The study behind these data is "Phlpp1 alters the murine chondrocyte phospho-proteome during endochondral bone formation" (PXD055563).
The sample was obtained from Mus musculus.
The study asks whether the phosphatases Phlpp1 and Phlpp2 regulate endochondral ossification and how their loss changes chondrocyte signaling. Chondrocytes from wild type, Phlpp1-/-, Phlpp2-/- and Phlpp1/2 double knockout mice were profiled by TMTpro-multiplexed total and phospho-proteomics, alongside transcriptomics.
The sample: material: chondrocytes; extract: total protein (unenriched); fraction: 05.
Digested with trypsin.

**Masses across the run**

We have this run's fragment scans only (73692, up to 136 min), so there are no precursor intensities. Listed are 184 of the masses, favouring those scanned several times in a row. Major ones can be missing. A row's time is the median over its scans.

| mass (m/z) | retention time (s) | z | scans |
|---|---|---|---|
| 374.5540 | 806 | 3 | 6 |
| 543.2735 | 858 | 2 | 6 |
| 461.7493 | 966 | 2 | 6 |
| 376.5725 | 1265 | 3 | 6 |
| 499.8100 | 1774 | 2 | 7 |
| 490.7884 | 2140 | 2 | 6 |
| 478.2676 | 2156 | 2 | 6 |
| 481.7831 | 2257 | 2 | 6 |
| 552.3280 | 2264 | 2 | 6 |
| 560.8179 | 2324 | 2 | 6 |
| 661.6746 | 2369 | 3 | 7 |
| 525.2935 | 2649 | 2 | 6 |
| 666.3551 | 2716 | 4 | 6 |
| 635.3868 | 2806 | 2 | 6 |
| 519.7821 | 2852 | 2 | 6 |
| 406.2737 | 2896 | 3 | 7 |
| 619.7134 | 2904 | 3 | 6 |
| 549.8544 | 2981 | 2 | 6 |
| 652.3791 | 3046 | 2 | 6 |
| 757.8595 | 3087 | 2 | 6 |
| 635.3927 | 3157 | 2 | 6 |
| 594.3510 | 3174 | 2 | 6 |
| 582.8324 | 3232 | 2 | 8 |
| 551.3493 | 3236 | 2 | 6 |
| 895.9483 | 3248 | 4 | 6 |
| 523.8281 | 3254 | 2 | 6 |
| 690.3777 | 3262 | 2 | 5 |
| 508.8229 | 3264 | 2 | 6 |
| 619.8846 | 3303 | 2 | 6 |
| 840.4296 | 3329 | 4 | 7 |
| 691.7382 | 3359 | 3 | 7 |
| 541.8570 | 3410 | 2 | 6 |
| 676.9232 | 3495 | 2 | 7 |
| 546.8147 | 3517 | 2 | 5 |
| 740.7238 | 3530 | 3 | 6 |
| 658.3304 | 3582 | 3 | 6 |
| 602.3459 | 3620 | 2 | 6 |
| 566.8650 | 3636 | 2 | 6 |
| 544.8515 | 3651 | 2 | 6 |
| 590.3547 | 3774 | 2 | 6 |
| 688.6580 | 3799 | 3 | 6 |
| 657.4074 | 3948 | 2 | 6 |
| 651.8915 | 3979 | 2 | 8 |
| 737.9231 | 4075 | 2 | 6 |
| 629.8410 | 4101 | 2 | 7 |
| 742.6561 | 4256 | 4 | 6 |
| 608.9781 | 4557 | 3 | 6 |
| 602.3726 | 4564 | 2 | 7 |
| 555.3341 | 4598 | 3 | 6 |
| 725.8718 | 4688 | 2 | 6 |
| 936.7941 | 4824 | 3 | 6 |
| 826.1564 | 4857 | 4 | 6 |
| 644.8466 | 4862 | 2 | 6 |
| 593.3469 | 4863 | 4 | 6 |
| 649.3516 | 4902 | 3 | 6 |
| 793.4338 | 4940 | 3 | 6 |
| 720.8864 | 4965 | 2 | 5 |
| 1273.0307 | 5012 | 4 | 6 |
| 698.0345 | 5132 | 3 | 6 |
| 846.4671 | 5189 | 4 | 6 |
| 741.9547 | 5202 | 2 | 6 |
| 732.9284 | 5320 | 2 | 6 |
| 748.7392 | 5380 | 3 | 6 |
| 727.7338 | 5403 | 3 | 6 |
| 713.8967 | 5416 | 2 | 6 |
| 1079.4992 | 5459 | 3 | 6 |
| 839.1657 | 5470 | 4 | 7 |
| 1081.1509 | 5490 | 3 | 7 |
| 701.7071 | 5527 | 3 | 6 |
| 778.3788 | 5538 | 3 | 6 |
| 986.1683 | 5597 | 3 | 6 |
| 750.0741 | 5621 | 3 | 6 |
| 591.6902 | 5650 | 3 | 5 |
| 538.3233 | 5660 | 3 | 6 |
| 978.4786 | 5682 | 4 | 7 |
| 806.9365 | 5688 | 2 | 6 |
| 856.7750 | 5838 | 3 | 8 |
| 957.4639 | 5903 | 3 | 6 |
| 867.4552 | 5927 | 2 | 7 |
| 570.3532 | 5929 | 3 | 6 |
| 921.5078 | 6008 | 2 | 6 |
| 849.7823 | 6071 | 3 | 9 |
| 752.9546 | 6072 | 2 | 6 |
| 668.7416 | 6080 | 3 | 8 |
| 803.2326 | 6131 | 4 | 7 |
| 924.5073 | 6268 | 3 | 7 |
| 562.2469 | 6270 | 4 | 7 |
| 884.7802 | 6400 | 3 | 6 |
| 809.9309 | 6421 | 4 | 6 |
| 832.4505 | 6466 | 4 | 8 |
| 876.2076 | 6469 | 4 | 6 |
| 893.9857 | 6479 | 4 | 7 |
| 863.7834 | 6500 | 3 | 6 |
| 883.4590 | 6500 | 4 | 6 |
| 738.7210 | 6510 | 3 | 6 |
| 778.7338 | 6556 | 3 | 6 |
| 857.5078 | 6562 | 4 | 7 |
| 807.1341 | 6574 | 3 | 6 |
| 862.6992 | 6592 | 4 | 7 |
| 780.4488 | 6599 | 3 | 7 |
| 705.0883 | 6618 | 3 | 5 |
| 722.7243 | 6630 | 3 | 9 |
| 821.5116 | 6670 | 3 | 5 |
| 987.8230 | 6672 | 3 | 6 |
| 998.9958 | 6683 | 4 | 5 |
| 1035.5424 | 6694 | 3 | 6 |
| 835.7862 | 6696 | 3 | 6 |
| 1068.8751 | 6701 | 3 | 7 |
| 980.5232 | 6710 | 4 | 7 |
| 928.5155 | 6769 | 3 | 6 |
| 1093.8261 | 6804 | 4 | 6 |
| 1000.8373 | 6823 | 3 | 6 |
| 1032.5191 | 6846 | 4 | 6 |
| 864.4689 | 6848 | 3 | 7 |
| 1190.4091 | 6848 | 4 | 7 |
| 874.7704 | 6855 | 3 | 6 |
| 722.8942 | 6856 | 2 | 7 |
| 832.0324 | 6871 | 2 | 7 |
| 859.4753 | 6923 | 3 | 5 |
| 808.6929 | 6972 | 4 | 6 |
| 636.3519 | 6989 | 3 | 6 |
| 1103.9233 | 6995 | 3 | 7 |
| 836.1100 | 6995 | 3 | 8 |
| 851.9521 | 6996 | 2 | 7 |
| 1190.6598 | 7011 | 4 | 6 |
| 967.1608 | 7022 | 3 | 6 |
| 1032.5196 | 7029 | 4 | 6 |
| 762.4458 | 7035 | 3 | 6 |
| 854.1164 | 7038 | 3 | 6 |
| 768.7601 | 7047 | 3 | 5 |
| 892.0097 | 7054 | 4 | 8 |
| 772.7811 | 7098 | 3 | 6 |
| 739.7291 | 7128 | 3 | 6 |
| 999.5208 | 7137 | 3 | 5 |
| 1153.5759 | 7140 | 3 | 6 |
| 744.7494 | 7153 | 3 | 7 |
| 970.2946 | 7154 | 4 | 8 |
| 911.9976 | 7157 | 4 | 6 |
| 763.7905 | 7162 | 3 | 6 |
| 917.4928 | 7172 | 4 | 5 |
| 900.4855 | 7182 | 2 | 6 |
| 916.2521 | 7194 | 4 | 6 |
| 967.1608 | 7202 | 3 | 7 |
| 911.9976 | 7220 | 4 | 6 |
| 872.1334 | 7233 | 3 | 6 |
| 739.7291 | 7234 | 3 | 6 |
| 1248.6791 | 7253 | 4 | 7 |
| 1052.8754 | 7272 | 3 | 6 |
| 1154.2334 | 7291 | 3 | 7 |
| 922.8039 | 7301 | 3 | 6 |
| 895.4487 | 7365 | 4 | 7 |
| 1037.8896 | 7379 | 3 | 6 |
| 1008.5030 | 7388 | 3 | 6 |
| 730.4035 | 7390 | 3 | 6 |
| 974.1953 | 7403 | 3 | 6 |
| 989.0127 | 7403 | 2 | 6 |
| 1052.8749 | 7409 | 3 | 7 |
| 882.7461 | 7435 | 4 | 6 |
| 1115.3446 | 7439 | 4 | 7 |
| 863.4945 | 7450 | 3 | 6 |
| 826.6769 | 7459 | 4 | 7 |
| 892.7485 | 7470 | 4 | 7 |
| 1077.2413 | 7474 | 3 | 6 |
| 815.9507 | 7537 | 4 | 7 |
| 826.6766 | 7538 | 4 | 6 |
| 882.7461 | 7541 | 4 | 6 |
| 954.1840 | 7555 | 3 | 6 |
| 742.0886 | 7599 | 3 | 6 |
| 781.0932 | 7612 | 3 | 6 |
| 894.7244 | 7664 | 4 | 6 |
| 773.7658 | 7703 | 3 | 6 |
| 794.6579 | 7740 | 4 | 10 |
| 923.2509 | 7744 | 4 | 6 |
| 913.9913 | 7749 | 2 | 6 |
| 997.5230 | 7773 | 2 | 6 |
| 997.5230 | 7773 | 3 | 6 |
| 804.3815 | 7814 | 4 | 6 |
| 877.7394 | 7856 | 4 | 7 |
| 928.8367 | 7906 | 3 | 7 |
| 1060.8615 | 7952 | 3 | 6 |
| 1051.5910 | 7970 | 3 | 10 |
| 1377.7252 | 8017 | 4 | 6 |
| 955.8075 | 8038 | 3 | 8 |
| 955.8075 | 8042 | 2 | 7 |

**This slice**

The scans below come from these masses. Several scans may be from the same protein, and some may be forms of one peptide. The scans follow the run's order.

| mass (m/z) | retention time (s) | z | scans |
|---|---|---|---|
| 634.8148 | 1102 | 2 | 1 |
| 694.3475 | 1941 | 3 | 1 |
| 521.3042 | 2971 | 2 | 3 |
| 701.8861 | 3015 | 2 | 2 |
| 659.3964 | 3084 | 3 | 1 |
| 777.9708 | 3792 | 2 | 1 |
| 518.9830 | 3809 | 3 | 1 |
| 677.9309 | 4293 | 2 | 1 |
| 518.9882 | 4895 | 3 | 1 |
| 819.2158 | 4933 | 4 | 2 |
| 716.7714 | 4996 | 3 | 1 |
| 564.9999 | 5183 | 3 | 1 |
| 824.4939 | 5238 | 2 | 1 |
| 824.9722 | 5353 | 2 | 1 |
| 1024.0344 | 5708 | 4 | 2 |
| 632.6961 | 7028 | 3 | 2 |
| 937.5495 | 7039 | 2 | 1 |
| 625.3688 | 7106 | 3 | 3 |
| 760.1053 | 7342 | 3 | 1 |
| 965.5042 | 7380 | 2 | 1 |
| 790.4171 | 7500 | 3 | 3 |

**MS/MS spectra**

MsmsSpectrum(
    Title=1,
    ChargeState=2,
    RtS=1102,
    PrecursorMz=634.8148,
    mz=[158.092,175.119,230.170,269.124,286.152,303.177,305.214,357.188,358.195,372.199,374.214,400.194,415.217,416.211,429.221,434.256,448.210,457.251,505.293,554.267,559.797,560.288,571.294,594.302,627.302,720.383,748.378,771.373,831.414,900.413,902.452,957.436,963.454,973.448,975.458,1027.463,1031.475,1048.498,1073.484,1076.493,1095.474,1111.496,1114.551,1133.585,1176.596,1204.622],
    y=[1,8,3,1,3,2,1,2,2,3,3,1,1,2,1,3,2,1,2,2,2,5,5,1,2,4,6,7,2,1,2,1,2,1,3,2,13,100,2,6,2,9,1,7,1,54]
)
Proposed peptide: (+304.21)-EAENM(+15.99)AQR (highly likely, 90%)
From: Tuftelin-interacting protein 11 (Tfip11, Q9ERA6)
Ions assigned:
158.092: y1-NH3
175.119: y1
286.152: y2-NH3
303.177: y2
305.214: cleaved tag
357.188: y3-NH3
374.214: y3
434.256: b1
457.251: y4-CH4SO
505.293: b2
571.294: y5-CH4SO
720.383: a4
748.378: b4
771.373: y7-CH4SO
831.414: b5-CH4SO
902.452: b6-CH4SO
1076.493: b7-H2O

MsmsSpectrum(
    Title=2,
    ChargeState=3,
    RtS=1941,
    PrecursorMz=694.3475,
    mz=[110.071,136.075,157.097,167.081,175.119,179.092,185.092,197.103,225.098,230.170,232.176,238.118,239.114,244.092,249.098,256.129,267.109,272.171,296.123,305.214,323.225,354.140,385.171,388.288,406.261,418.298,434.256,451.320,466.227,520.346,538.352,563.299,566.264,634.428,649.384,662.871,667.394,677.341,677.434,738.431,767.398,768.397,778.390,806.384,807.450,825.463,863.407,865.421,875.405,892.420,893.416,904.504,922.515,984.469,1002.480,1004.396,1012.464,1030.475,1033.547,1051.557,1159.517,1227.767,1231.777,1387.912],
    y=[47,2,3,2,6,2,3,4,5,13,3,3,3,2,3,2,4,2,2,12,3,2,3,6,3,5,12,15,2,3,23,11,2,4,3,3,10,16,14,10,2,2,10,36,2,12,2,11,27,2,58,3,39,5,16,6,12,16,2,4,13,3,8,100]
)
Proposed peptide: (+304.21)-EENESHEPSAESK(+304.21) (almost certain, 99%)
From: Protein NEDD1 (Nedd1, P33215)
Ions assigned:
110.071: imm H
157.097: internal PS-CO
167.081: internal PS-H2O
185.092: internal PS
197.103: internal SH-CO
225.098: internal SH
238.118: internal PSA-H2O
239.114: internal HE-CO
244.092: internal EN
249.098: internal HE-H2O
256.129: internal PSA
267.109: internal HE
305.214: cleaved tag
354.140: internal ESH
385.171: internal EPSA
406.261: a1
434.256: b1
451.320: y1
520.346: y2-H2O
538.352: y2
563.299: b2
649.384: y3-H2O
667.394: y3
677.341: b3
738.431: y4
778.390: a4
806.384: b4
807.450: y5-H2O
825.463: y5
865.421: a5
875.405: b5-H2O
893.416: b5
904.504: y6-H2O
922.515: y6
1002.480: a6
1012.464: b6-H2O
1030.475: b6
1033.547: y7-H2O
1051.557: y7
1159.517: b7

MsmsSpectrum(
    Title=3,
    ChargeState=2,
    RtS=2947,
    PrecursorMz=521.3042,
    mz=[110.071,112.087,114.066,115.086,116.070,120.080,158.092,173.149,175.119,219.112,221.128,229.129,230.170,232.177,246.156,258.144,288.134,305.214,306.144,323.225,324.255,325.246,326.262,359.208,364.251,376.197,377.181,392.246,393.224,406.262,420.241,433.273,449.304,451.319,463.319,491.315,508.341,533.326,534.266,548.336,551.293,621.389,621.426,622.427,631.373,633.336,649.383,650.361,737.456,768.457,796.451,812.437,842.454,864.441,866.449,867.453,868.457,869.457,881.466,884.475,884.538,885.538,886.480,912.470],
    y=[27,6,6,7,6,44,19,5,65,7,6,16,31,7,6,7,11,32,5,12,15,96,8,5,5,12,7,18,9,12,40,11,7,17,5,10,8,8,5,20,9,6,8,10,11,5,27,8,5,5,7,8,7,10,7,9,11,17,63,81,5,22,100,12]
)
Proposed peptide: (+304.21)-SVGTFAR (almost certain, 99%)
From: Metastasis-associated protein MTA1 (Mta1, Q8K4B0)
Ions assigned:
112.087: imm R-NH3
120.080: imm F
158.092: y1-NH3
175.119: y1
229.129: y2-NH3
246.156: y2
258.144: internal VGT
288.134: internal GTF-H2O
305.214: cleaved tag
306.144: internal GTF
364.251: a1
376.197: y3-NH3
377.181: internal GTFA
392.246: b1
393.224: y3
463.319: a2
491.315: b2
534.266: y5-NH3
548.336: b3
551.293: y5
621.389: a4
631.373: b4-H2O
633.336: y6-NH3
649.383: b4
650.361: y6
768.457: a5
796.451: b5

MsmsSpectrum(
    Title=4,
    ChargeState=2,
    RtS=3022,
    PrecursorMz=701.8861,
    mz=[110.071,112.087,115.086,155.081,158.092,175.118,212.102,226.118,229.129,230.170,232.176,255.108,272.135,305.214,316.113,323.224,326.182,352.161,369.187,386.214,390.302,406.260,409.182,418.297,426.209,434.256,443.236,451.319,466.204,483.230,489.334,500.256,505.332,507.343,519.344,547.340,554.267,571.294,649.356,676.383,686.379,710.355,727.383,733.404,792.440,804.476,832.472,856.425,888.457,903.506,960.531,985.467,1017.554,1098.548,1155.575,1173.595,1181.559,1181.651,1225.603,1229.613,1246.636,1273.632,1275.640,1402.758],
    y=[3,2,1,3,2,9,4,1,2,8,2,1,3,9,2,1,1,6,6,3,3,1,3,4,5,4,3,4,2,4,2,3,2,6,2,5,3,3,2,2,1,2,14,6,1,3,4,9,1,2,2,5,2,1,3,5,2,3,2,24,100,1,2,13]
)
Proposed peptide: (+304.21)-LEEGVAGGPNR (almost certain, 99%)
From: Ribosome quality control complex subunit TCF25 (Tcf25, Q8R3L2)
Ions assigned:
112.087: imm R-NH3
158.092: y1-NH3
175.118: y1
212.102: internal GGP
272.135: y2-NH3
305.214: cleaved tag
316.113: internal EEG
369.187: y3-NH3
386.214: y3
390.302: a1
418.297: b1
426.209: y4-NH3
443.236: y4
483.230: y5-NH3
500.256: y5
519.344: a2
547.340: b2
554.267: y6-NH3
571.294: y6
676.383: b3
710.355: y8-NH3
727.383: y8
733.404: b4
804.476: a5
832.472: b5
856.425: y9
903.506: b6
960.531: b7
985.467: y10
1017.554: b8
1402.758: p

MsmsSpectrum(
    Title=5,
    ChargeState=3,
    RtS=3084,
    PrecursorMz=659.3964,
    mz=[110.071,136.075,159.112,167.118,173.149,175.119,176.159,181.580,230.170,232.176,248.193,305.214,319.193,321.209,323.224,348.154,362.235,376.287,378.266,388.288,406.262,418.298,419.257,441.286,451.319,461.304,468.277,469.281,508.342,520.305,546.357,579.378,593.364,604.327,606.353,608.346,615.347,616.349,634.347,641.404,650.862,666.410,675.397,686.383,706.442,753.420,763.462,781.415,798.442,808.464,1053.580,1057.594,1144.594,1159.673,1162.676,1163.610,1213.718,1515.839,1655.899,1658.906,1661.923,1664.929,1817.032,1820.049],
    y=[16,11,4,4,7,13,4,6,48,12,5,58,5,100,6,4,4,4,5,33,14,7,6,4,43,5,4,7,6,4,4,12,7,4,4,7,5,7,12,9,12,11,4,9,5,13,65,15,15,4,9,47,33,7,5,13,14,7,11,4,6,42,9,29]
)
Proposed peptide: (+304.21)-TGGNFK(+304.21)PSQK(+304.21) (almost certain, 99%)
From: Tuftelin-interacting protein 11 (Tfip11, Q9ERA6)
Ions assigned:
305.214: cleaved tag
378.266: a1
406.262: b1
451.319: y1
520.305: b3
579.378: y2
606.353: a4
634.347: b4
666.410: y3
753.420: a5
763.462: y4
781.415: b5
1213.718: b6

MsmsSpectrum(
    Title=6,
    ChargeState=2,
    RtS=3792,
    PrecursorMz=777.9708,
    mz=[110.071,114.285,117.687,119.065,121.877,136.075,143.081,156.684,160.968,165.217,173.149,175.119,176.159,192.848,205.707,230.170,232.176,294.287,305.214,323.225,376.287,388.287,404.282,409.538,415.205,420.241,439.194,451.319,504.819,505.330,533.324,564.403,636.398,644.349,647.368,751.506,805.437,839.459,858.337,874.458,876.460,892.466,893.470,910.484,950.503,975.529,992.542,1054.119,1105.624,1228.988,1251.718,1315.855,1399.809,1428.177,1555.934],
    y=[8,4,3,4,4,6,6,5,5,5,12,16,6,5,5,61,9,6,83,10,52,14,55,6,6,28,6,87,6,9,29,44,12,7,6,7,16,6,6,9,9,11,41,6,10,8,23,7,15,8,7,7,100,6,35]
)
Proposed peptide: (+304.21)-VEGGGTSVIK(+304.21) (almost certain, 99%)
From: Syndecan-1 (Sdc1, P18828)
Ions assigned:
305.214: cleaved tag
376.287: a1
404.282: b1
451.319: y1
505.330: a2
533.324: b2
564.403: y2
647.368: b4
805.437: b6
874.458: b7-H2O
892.466: b7

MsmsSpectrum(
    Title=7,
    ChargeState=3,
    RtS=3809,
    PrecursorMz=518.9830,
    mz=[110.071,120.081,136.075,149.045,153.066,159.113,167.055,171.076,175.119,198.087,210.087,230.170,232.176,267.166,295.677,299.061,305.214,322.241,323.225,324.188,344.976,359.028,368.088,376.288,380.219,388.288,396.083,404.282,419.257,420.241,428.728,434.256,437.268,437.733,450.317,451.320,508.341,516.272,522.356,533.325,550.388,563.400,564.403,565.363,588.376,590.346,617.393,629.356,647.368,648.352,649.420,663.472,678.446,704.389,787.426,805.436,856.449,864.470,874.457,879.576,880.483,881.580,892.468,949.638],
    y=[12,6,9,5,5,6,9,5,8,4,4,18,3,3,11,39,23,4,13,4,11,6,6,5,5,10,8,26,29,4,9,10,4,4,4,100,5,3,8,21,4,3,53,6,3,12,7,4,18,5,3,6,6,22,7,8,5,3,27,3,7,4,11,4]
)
Same neutral mass as scan 6, in a different charge state and at about the same time. Recurring here: scan 6's b1, b2, b4, b6, b7, y1 and y2.
Proposed peptide: (+304.21)-VEGGGTSVIK(+304.21) (almost certain, 99%)
From: Syndecan-1 (Sdc1, P18828)
Ions assigned:
305.214: cleaved tag
376.288: a1
404.282: b1
451.320: y1
533.325: b2
564.403: y2
590.346: b3
629.356: b4-H2O
647.368: b4
663.472: y3
704.389: b5
787.426: b6-H2O
805.436: b6
864.470: a7
874.457: b7-H2O
892.468: b7

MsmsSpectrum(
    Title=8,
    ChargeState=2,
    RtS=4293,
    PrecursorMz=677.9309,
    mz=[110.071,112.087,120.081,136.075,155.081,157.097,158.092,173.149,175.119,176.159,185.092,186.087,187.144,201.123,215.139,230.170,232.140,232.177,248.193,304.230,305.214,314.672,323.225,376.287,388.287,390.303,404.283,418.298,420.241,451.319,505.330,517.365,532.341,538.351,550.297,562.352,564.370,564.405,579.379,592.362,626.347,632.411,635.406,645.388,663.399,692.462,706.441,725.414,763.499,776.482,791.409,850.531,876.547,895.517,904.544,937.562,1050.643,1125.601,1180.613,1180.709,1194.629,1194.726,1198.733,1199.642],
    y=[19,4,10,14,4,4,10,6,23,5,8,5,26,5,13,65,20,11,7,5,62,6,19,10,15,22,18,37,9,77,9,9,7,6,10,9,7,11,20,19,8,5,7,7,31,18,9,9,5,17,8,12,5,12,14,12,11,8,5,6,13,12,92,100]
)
Proposed peptide: (+304.21)-LSSALQK(+304.21) (almost certain, 99%)
From: Tuftelin-interacting protein 11 (Tfip11, Q9ERA6)
Ions assigned:
305.214: cleaved tag
390.303: a1
418.298: b1
451.319: y1
505.330: b2
562.352: y2-NH3
564.370: a3
579.379: y2
592.362: b3
635.406: a4
645.388: b4-H2O
663.399: b4
692.462: y3
763.499: y4
776.482: b5
850.531: y5
876.547: a6
904.544: b6
937.562: y6

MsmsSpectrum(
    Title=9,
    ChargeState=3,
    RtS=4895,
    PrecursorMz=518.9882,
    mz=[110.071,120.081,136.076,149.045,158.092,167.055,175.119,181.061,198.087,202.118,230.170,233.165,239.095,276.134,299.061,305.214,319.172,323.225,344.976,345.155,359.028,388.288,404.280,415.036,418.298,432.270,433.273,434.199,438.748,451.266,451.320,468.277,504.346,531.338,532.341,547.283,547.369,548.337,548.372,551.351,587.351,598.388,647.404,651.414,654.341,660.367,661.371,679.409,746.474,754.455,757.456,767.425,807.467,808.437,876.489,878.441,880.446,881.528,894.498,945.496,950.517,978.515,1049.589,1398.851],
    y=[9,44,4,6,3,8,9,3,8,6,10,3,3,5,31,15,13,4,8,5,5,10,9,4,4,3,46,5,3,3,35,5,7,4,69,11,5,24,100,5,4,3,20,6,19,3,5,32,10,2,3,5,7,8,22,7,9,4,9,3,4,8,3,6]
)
Proposed peptide: (+304.21)-QVFQSLPK(+304.21) (almost certain, 99%)
From: Mitochondrial import inner membrane translocase subunit TIM14 (Dnajc19, Q9CQV7)
Ions assigned:
120.081: imm F
276.134: internal FQ
305.214: cleaved tag
433.273: b1
451.320: y1
504.346: a2
532.341: b2
548.372: y2
651.414: a3
679.409: b3
807.467: b4
876.489: b5-H2O
894.498: b5

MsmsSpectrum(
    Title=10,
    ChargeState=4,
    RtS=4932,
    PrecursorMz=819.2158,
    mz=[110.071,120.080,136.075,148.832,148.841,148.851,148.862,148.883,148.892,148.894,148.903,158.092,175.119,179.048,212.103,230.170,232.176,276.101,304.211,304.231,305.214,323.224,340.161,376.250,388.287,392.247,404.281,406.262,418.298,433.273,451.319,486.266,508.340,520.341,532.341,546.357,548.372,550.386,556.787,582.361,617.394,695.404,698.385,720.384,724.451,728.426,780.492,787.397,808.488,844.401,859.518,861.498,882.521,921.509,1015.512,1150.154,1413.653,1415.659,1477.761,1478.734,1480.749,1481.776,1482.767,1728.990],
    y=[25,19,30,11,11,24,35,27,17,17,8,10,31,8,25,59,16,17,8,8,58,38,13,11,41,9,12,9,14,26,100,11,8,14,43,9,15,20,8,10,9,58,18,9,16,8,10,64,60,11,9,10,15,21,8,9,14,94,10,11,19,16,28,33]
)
Proposed peptide: (+304.21)-QVYIPNYNK(+304.21)PNPNQISASSVK(+304.21) (highly likely, 90%)
From: Metastasis-associated protein MTA1 (Mta1, Q8K4B0)
Ions assigned:
136.075: imm Y
305.214: cleaved tag
340.161: internal PNQ
433.273: b1
451.319: y1
532.341: b2
550.386: y2
695.404: b3
724.451: y4
780.492: a4
808.488: b4
882.521: y6
921.509: internal PNYNK(+304.21)
1728.990: b9

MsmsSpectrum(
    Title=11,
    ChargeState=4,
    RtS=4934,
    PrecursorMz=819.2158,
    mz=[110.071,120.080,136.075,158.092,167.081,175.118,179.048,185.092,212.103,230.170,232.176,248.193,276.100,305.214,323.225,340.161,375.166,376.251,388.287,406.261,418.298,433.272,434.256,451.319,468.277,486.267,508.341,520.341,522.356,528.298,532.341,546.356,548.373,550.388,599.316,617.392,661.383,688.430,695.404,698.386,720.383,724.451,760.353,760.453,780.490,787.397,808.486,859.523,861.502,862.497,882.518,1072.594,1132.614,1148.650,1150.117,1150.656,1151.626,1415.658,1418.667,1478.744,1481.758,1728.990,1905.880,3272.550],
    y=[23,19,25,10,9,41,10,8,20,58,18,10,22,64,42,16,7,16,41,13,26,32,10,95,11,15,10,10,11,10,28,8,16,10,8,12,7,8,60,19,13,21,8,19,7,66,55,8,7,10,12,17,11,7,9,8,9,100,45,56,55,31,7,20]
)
Same precursor as scan 10 and at about the same time. The peaks in common include that scan's b2, b3, b4, b9, y1, y2, y4 and y6.
Proposed peptide: (+304.21)-QVYIPNYNK(+304.21)PNPNQISASSVK(+304.21) (highly likely, 90%)
From: Metastasis-associated protein MTA1 (Mta1, Q8K4B0)
Ions assigned:
136.075: imm Y
305.214: cleaved tag
340.161: internal PNQ
375.166: internal PNY
433.272: b1
451.319: y1
532.341: b2
550.388: y2
695.404: b3
724.451: y4
780.490: a4
808.486: b4
882.518: y6
1728.990: b9

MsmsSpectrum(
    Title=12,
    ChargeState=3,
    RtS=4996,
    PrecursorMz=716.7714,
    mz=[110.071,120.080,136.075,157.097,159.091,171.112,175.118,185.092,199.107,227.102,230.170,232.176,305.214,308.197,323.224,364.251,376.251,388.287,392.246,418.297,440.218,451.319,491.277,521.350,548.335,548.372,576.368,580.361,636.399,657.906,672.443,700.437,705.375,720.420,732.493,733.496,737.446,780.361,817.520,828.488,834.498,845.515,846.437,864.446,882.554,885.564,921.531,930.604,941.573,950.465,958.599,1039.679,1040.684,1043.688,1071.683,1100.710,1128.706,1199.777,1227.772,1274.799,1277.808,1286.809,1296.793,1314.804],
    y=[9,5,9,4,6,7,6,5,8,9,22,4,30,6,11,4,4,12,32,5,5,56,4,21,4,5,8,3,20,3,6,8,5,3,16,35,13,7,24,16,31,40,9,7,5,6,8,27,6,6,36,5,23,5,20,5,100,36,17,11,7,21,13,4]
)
Proposed peptide: (+304.21)-REAALILGVSPTANK(+304.21) (almost certain, 99%)
From: Mitochondrial import inner membrane translocase subunit TIM14 (Dnajc19, Q9CQV7)
Ions assigned:
157.097: internal GV
171.112: internal LG
185.092: internal SP
199.107: internal PT
305.214: cleaved tag
451.319: y1
548.335: y2-NH3
636.399: y3
657.906: b10(2+)
720.420: y4-NH3
737.446: y4
817.520: a5
828.488: b5-NH3
834.498: y5
845.515: b5
921.531: y6
930.604: a6
941.573: b6-NH3
958.599: b6
1043.688: a7
1071.683: b7
1100.710: a8
1128.706: b8
1199.777: a9
1227.772: b9
1286.809: a10
1296.793: b10-H2O
1314.804: b10

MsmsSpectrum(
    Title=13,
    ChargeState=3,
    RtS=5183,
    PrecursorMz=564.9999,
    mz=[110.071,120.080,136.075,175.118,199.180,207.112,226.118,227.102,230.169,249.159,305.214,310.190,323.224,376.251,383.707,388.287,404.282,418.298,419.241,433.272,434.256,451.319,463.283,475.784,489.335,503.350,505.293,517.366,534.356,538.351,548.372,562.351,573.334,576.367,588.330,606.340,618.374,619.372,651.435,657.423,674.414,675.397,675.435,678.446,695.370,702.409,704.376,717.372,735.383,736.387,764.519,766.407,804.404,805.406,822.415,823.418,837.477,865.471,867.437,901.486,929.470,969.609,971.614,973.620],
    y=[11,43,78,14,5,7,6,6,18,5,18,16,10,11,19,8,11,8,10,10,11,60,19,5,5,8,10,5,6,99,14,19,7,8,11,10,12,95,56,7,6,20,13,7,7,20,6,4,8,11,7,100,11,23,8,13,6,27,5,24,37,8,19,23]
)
Proposed peptide: (+304.21)-ASVGM(+15.99)YLISK(+304.21) (almost certain, 99%)
From: Asparagine synthetase [glutamine-hydrolyzing] (Asns, Q61024)
Ions assigned:
136.075: imm Y
305.214: cleaved tag
376.251: b1
451.319: y1
463.283: b2
534.356: a3
538.351: y2
562.351: b3
619.372: b4
651.435: y3
702.409: b5-CH4SO
764.519: y4
766.407: b5
865.471: b6-CH4SO
929.470: b6

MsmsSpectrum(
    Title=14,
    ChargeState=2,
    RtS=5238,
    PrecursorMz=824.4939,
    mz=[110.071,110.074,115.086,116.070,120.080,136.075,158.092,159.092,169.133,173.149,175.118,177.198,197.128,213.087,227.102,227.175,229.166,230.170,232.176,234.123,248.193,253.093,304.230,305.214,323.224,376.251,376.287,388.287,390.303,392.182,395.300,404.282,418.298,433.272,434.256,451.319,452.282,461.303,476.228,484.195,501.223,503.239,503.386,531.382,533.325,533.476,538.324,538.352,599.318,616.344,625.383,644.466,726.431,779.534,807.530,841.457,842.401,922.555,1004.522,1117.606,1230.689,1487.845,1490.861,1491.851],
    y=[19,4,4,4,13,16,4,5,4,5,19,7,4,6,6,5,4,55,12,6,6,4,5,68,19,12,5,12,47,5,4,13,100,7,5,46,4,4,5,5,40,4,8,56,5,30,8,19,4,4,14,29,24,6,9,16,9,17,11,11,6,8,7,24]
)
Proposed peptide: (+304.21)-IILYDTSSK(+304.21) (almost certain, 99%)
From: Protein NEDD1 (Nedd1, P33215)
Ions assigned:
136.075: imm Y
227.175: internal IL
305.214: cleaved tag
390.303: a1
392.182: internal LYD
418.298: b1
451.319: y1
503.386: a2
531.382: b2
538.352: y2
625.383: y3
644.466: b3
726.431: y4
779.534: a4
807.530: b4
841.457: y5
922.555: b5
1004.522: y6
1117.606: y7
1230.689: y8

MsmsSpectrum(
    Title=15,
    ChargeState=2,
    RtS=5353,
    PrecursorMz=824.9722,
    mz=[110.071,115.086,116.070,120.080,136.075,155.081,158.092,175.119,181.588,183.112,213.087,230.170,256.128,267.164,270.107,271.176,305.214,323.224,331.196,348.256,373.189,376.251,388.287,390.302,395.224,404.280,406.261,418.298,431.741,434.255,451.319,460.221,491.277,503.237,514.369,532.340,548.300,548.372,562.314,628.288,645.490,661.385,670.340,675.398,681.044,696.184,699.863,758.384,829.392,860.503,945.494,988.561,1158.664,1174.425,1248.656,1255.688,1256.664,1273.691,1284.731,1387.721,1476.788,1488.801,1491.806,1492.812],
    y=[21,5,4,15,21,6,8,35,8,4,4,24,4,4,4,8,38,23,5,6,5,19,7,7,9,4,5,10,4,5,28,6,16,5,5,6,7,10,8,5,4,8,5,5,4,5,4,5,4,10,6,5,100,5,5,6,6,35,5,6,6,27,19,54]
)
Proposed peptide: (+304.21)-AN(+0.98)GLQSC(+57.02)VIIIR (almost certain, 99%)
From: Zinc finger RNA-binding protein (Zfr, O88532)
Ions assigned:
158.092: y1-NH3
175.119: y1
271.176: y2-NH3
305.214: cleaved tag
348.256: a1
373.189: internal C(+57.02)VI
376.251: b1
460.221: internal SC(+57.02)VI
491.277: b2
514.369: y4
548.300: b3
661.385: b4
860.503: y7
988.561: y8
1158.664: y10
1248.656: b9
1255.688: y11-H2O
1256.664: y11-NH3
1273.691: y11

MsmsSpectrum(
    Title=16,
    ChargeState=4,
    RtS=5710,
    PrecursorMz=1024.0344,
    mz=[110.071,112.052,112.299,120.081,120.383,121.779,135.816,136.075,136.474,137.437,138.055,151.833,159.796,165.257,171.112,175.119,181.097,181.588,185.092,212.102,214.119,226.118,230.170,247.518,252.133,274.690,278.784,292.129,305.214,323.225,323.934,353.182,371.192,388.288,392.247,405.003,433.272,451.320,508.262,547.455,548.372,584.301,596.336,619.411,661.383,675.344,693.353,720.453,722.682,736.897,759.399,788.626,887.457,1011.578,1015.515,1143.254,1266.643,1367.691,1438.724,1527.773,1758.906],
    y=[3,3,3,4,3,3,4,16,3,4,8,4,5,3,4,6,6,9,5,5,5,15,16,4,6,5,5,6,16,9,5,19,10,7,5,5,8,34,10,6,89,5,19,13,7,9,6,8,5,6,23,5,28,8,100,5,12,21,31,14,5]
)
Proposed peptide: (+304.21)-QYYQQPTATAAAVAAAAQPQPSVAETYYQTAPK(+304.21) (highly likely, 90%)
From: Zinc finger RNA-binding protein (Zfr, O88532)
Ions assigned:
136.075: imm Y
171.112: internal AV
185.092: internal PS
214.119: internal AAA
226.118: internal QP
274.690: y2(2+)
292.129: internal YQ
305.214: cleaved tag
371.192: internal PTAT
433.272: b1
451.320: y1
548.372: y2
596.336: b2
619.411: y3
720.453: y4
759.399: b3
887.457: b4
1011.578: y6
1015.515: b5
1266.643: b8-H2O
1367.691: b9-H2O
1438.724: b10-H2O
1527.773: b11
1758.906: y13

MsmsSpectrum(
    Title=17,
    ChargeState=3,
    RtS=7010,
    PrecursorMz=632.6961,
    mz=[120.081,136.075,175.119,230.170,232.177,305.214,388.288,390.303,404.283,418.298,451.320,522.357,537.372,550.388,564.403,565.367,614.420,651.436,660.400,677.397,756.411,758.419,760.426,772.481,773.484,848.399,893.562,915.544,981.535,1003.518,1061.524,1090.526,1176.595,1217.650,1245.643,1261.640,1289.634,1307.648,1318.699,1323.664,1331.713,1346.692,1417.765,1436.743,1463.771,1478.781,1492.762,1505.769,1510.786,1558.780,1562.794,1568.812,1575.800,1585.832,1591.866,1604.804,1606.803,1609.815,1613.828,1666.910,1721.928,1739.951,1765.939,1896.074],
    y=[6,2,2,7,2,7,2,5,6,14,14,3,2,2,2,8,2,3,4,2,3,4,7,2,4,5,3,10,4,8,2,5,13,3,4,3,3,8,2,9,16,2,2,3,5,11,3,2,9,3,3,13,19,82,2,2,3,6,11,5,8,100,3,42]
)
Proposed peptide: (+304.21)-LFPGFDLETVK(+304.21), carrying a sodium ion in place of a proton (+21.982 Da) at an undetermined site (highly likely, 90%)
From: Asparagine synthetase [glutamine-hydrolyzing] (Asns, Q61024)
Ions assigned:
120.081: imm F
305.214: cleaved tag
390.303: a1
418.298: b1
451.320: y1
537.372: a2
550.388: y2
565.367: b2
651.436: y3
915.544: y5
981.535: b6
1217.650: a8
1245.643: b8
1318.699: a9
1331.713: y9
1346.692: b9
1478.781: y10
1896.074: p

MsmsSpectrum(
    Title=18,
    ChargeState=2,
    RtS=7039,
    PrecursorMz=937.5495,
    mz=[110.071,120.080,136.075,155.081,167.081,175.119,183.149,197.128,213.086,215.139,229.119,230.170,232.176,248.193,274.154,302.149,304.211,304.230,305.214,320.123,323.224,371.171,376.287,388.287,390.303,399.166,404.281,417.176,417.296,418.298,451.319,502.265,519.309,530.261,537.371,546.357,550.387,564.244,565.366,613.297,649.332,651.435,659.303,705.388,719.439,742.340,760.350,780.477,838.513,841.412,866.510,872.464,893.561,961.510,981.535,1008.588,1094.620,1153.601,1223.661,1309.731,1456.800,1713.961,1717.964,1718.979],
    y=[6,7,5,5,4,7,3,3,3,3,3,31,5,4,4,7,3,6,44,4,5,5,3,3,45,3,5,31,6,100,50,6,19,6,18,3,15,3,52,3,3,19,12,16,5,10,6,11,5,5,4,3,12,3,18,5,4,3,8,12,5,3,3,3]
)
Relative to scan 17, this peptide measures about 21.98 Da lighter. The peaks in common include that scan's b1, b2, b6, y1, y2 and y3. Shifted by that mass: scan 17's b8 to 1223.661, y5 to 893.561, y9 to 1309.731, y10 to 1456.800.
Proposed peptide: (+304.21)-LFPGFDLETVK(+304.21) (almost certain, 99%)
From: Asparagine synthetase [glutamine-hydrolyzing] (Asns, Q61024)
Ions assigned:
120.080: imm F
155.081: internal PG
229.119: internal DL
302.149: internal FPG
305.214: cleaved tag
320.123: internal GFD
390.303: a1
417.176: internal PGFD
418.298: b1
451.319: y1
530.261: internal PGFDL
537.371: a2
550.387: y2
565.366: b2
651.435: y3
659.303: internal PGFDLE
719.439: b4
780.477: y4
838.513: a5
866.510: b5
893.561: y5
981.535: b6
1008.588: y6
1094.620: b7
1223.661: b8
1309.731: y9
1456.800: y10

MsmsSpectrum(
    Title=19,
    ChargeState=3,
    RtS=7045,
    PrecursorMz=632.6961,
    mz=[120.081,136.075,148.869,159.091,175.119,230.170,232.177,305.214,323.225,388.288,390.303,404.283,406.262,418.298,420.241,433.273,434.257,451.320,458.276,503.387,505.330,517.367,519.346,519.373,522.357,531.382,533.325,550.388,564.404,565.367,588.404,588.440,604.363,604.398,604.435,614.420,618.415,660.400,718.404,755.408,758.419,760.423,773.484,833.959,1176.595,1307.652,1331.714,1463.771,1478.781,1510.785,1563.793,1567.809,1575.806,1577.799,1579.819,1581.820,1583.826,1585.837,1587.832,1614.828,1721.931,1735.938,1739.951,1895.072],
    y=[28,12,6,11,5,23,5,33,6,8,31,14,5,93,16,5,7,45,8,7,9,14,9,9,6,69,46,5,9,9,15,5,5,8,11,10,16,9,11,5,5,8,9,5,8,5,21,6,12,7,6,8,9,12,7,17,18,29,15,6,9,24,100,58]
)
Proposed peptide: (+304.21)-LFPGFDLETVK(+304.21) + a sodium ion in place of a proton (+21.982 Da) (site open) (less likely, 30%)
From: Asparagine synthetase [glutamine-hydrolyzing] (Asns, Q61024), if the peptide is right
Ions assigned:
120.081: imm F
305.214: cleaved tag
390.303: a1
418.298: b1
451.320: y1
550.388: y2
565.367: b2
1331.714: y9
1478.781: y10

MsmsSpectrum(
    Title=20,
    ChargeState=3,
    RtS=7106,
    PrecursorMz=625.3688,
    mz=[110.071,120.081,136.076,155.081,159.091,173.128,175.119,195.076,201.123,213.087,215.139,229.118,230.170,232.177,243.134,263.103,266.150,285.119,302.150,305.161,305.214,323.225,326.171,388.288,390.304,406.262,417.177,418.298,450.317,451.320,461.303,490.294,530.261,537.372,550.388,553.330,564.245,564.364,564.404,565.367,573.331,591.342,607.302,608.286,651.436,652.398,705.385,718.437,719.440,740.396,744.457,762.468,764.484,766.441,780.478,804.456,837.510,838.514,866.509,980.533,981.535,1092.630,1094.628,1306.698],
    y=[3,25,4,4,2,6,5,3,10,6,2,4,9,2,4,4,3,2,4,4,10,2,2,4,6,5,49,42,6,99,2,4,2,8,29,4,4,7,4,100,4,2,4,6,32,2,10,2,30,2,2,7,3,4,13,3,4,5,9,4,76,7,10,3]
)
The same neutral mass as scan 18, in a different charge state. Recurring here: scan 18's b4, b5, b6, b7, y1, y2, y3 and y4.
Proposed peptide: (+304.21)-LFPGFDLETVK(+304.21) (almost certain, 99%)
From: Asparagine synthetase [glutamine-hydrolyzing] (Asns, Q61024)
Ions assigned:
120.081: imm F
155.081: internal PG
173.128: internal TV-CO
201.123: internal TV
215.139: internal LE-CO
229.118: internal DL
243.134: internal LE
263.103: internal FD
302.150: internal FPG
305.214: cleaved tag
390.304: a1
417.177: internal PGFD
418.298: b1
451.320: y1
530.261: internal PGFDL
537.372: a2
550.388: y2
565.367: b2
651.436: y3
719.440: b4
762.468: y4-H2O
780.478: y4
838.514: a5
866.509: b5
981.535: b6
1094.628: b7
1306.698: b9-H2O

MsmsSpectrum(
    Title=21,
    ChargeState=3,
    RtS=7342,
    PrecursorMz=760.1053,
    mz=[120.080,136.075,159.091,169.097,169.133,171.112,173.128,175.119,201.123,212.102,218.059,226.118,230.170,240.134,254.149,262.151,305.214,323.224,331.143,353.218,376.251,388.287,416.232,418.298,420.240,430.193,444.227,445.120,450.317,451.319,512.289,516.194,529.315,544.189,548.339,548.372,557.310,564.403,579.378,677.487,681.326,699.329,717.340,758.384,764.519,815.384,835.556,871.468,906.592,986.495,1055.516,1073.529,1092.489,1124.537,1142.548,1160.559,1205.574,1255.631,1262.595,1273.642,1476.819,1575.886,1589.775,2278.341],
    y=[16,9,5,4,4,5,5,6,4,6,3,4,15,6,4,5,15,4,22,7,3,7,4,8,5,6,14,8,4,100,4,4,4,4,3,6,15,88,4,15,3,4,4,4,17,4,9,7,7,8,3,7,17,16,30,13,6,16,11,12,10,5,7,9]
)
Proposed peptide: IGC(+57.02)LLSGGLDSSLVAASLLK(+304.21) (almost certain, 99%)
From: Asparagine synthetase [glutamine-hydrolyzing] (Asns, Q61024)
Ions assigned:
171.112: b2
173.128: internal LS-CO
201.123: internal LS
218.059: internal GC(+57.02)
305.214: cleaved tag
331.143: b3
416.232: a4
444.227: b4
451.319: y1
529.315: a5
557.310: b5
564.403: y2
677.487: y3
758.384: b8
764.519: y4
835.556: y5
871.468: b9
906.592: y6
986.495: b10
1055.516: b11-H2O
1073.529: b11
1142.548: b12-H2O
1160.559: b12
1255.631: b13-H2O
1273.642: b13

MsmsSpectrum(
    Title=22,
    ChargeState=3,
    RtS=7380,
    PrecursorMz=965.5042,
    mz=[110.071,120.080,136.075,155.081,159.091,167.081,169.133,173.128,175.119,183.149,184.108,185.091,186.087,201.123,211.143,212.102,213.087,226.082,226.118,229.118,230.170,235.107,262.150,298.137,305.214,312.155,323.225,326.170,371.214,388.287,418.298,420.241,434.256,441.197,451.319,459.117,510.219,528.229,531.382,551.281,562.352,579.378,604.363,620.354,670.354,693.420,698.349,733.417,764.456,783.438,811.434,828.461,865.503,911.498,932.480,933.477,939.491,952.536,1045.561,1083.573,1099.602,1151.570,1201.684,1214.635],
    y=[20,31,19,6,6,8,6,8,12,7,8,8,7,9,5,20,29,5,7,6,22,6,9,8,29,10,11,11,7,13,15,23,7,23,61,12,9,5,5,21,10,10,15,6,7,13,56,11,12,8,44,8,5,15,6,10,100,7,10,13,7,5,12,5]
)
Proposed peptide: no peptide assigned

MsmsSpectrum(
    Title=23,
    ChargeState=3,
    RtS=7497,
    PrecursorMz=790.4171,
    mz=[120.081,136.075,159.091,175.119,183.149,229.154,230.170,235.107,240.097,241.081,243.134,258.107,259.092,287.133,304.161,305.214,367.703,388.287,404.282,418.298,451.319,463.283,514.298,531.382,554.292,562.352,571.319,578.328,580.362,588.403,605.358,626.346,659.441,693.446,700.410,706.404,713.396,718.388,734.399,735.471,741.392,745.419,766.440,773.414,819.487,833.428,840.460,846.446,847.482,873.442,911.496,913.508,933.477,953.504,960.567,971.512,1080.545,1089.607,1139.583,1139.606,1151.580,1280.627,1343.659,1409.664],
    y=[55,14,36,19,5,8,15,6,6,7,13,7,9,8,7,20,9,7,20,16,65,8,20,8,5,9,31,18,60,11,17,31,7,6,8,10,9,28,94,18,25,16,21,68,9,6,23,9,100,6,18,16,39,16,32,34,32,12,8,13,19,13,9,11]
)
Proposed peptide: (+304.21)-VSNELLEEAFSQFGPIER (almost certain, 99%)
From: Splicing factor, proline- and glutamine-rich (Sfpq, Q8VIJ6)
Ions assigned:
120.081: imm F
175.119: y1
235.107: internal FS
241.081: internal EE-H2O
243.134: internal EL
259.092: internal EE
287.133: y2-NH3
304.161: y2
305.214: cleaved tag
404.282: b1
514.298: y4
554.292: y5-NH3
571.319: y5
605.358: b3
706.404: a4
718.388: y6
734.399: b4
819.487: a5
846.446: y7
847.482: b5
933.477: y8
960.567: b6
1080.545: y9
1089.607: b7
1151.580: y10
1280.627: y11
1409.664: y12

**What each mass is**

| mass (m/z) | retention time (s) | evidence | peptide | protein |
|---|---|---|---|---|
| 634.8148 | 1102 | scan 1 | (+304.21)-EAENM(+15.99)AQR | Tfip11 |
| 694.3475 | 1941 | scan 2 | (+304.21)-EENESHEPSAESK(+304.21) | Nedd1 |
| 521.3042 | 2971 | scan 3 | (+304.21)-SVGTFAR | Mta1 |
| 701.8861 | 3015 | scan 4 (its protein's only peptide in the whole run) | (+304.21)-LEEGVAGGPNR | Tcf25 (rests on one peptide) |
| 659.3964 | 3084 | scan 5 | (+304.21)-TGGNFK(+304.21)PSQK(+304.21) | Tfip11 |
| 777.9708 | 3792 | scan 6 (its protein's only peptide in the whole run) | (+304.21)-VEGGGTSVIK(+304.21) | Sdc1 (rests on one peptide) |
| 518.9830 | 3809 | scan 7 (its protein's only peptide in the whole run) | (+304.21)-VEGGGTSVIK(+304.21) | Sdc1 (rests on one peptide) |
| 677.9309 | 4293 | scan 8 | (+304.21)-LSSALQK(+304.21) | Tfip11 |
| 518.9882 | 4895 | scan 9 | (+304.21)-QVFQSLPK(+304.21) | Dnajc19 |
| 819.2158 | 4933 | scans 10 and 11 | (+304.21)-QVYIPNYNK(+304.21)PNPNQISASSVK(+304.21) | Mta1 |
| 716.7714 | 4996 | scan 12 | (+304.21)-REAALILGVSPTANK(+304.21) | Dnajc19 |
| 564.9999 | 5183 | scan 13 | (+304.21)-ASVGM(+15.99)YLISK(+304.21) | Asns |
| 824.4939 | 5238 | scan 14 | (+304.21)-IILYDTSSK(+304.21) | Nedd1 |
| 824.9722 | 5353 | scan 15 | (+304.21)-AN(+0.98)GLQSC(+57.02)VIIIR | Zfr |
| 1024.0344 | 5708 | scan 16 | (+304.21)-QYYQQPTATAAAVAAAAQPQPSVAETYYQTAPK(+304.21) | Zfr |
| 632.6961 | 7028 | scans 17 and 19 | (+304.21)-LFPGFDLETVK(+304.21), carrying a sodium ion in place of a proton (+21.982 Da) at an undetermined site | Asns |
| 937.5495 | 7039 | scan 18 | (+304.21)-LFPGFDLETVK(+304.21) | Asns |
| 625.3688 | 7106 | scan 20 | (+304.21)-LFPGFDLETVK(+304.21) | Asns |
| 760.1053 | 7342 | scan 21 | IGC(+57.02)LLSGGLDSSLVAASLLK(+304.21) | Asns |
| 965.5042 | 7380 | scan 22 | unknown | - |
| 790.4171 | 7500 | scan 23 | (+304.21)-VSNELLEEAFSQFGPIER | Sfpq |

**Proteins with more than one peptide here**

- Scans 1, 5 and 8: 3 peptides of Tuftelin-interacting protein 11 (Tfip11, Q9ERA6). These scans cover residues 122-131, 575-581 and 754-761 of its 838 residues.
- Scans 2 and 14: 2 peptides of Protein NEDD1 (Nedd1, P33215). These scans cover residues 231-239 and 472-484 of its 660 residues.
- Scans 3, 10 and 11: 2 peptides of Metastasis-associated protein MTA1 (Mta1, Q8K4B0). These scans cover residues 219-225 and 353-373 of its 715 residues.
- Scans 9 and 12: 2 peptides of Mitochondrial import inner membrane translocase subunit TIM14 (Dnajc19, Q9CQV7). These scans cover residues 35-42 and 61-75 of its 116 residues.
- Scans 13, 17, 18, 20 and 21: 3 peptides of Asparagine synthetase [glutamine-hydrolyzing] (Asns, Q61024). These scans cover residues 222-232, 253-272 and 341-350 of its 561 residues. Scan 19 may belong here too.
- Scans 15 and 16: 2 peptides of Zinc finger RNA-binding protein (Zfr, O88532). These scans cover residues 159-191 and 916-927 of its 1074 residues.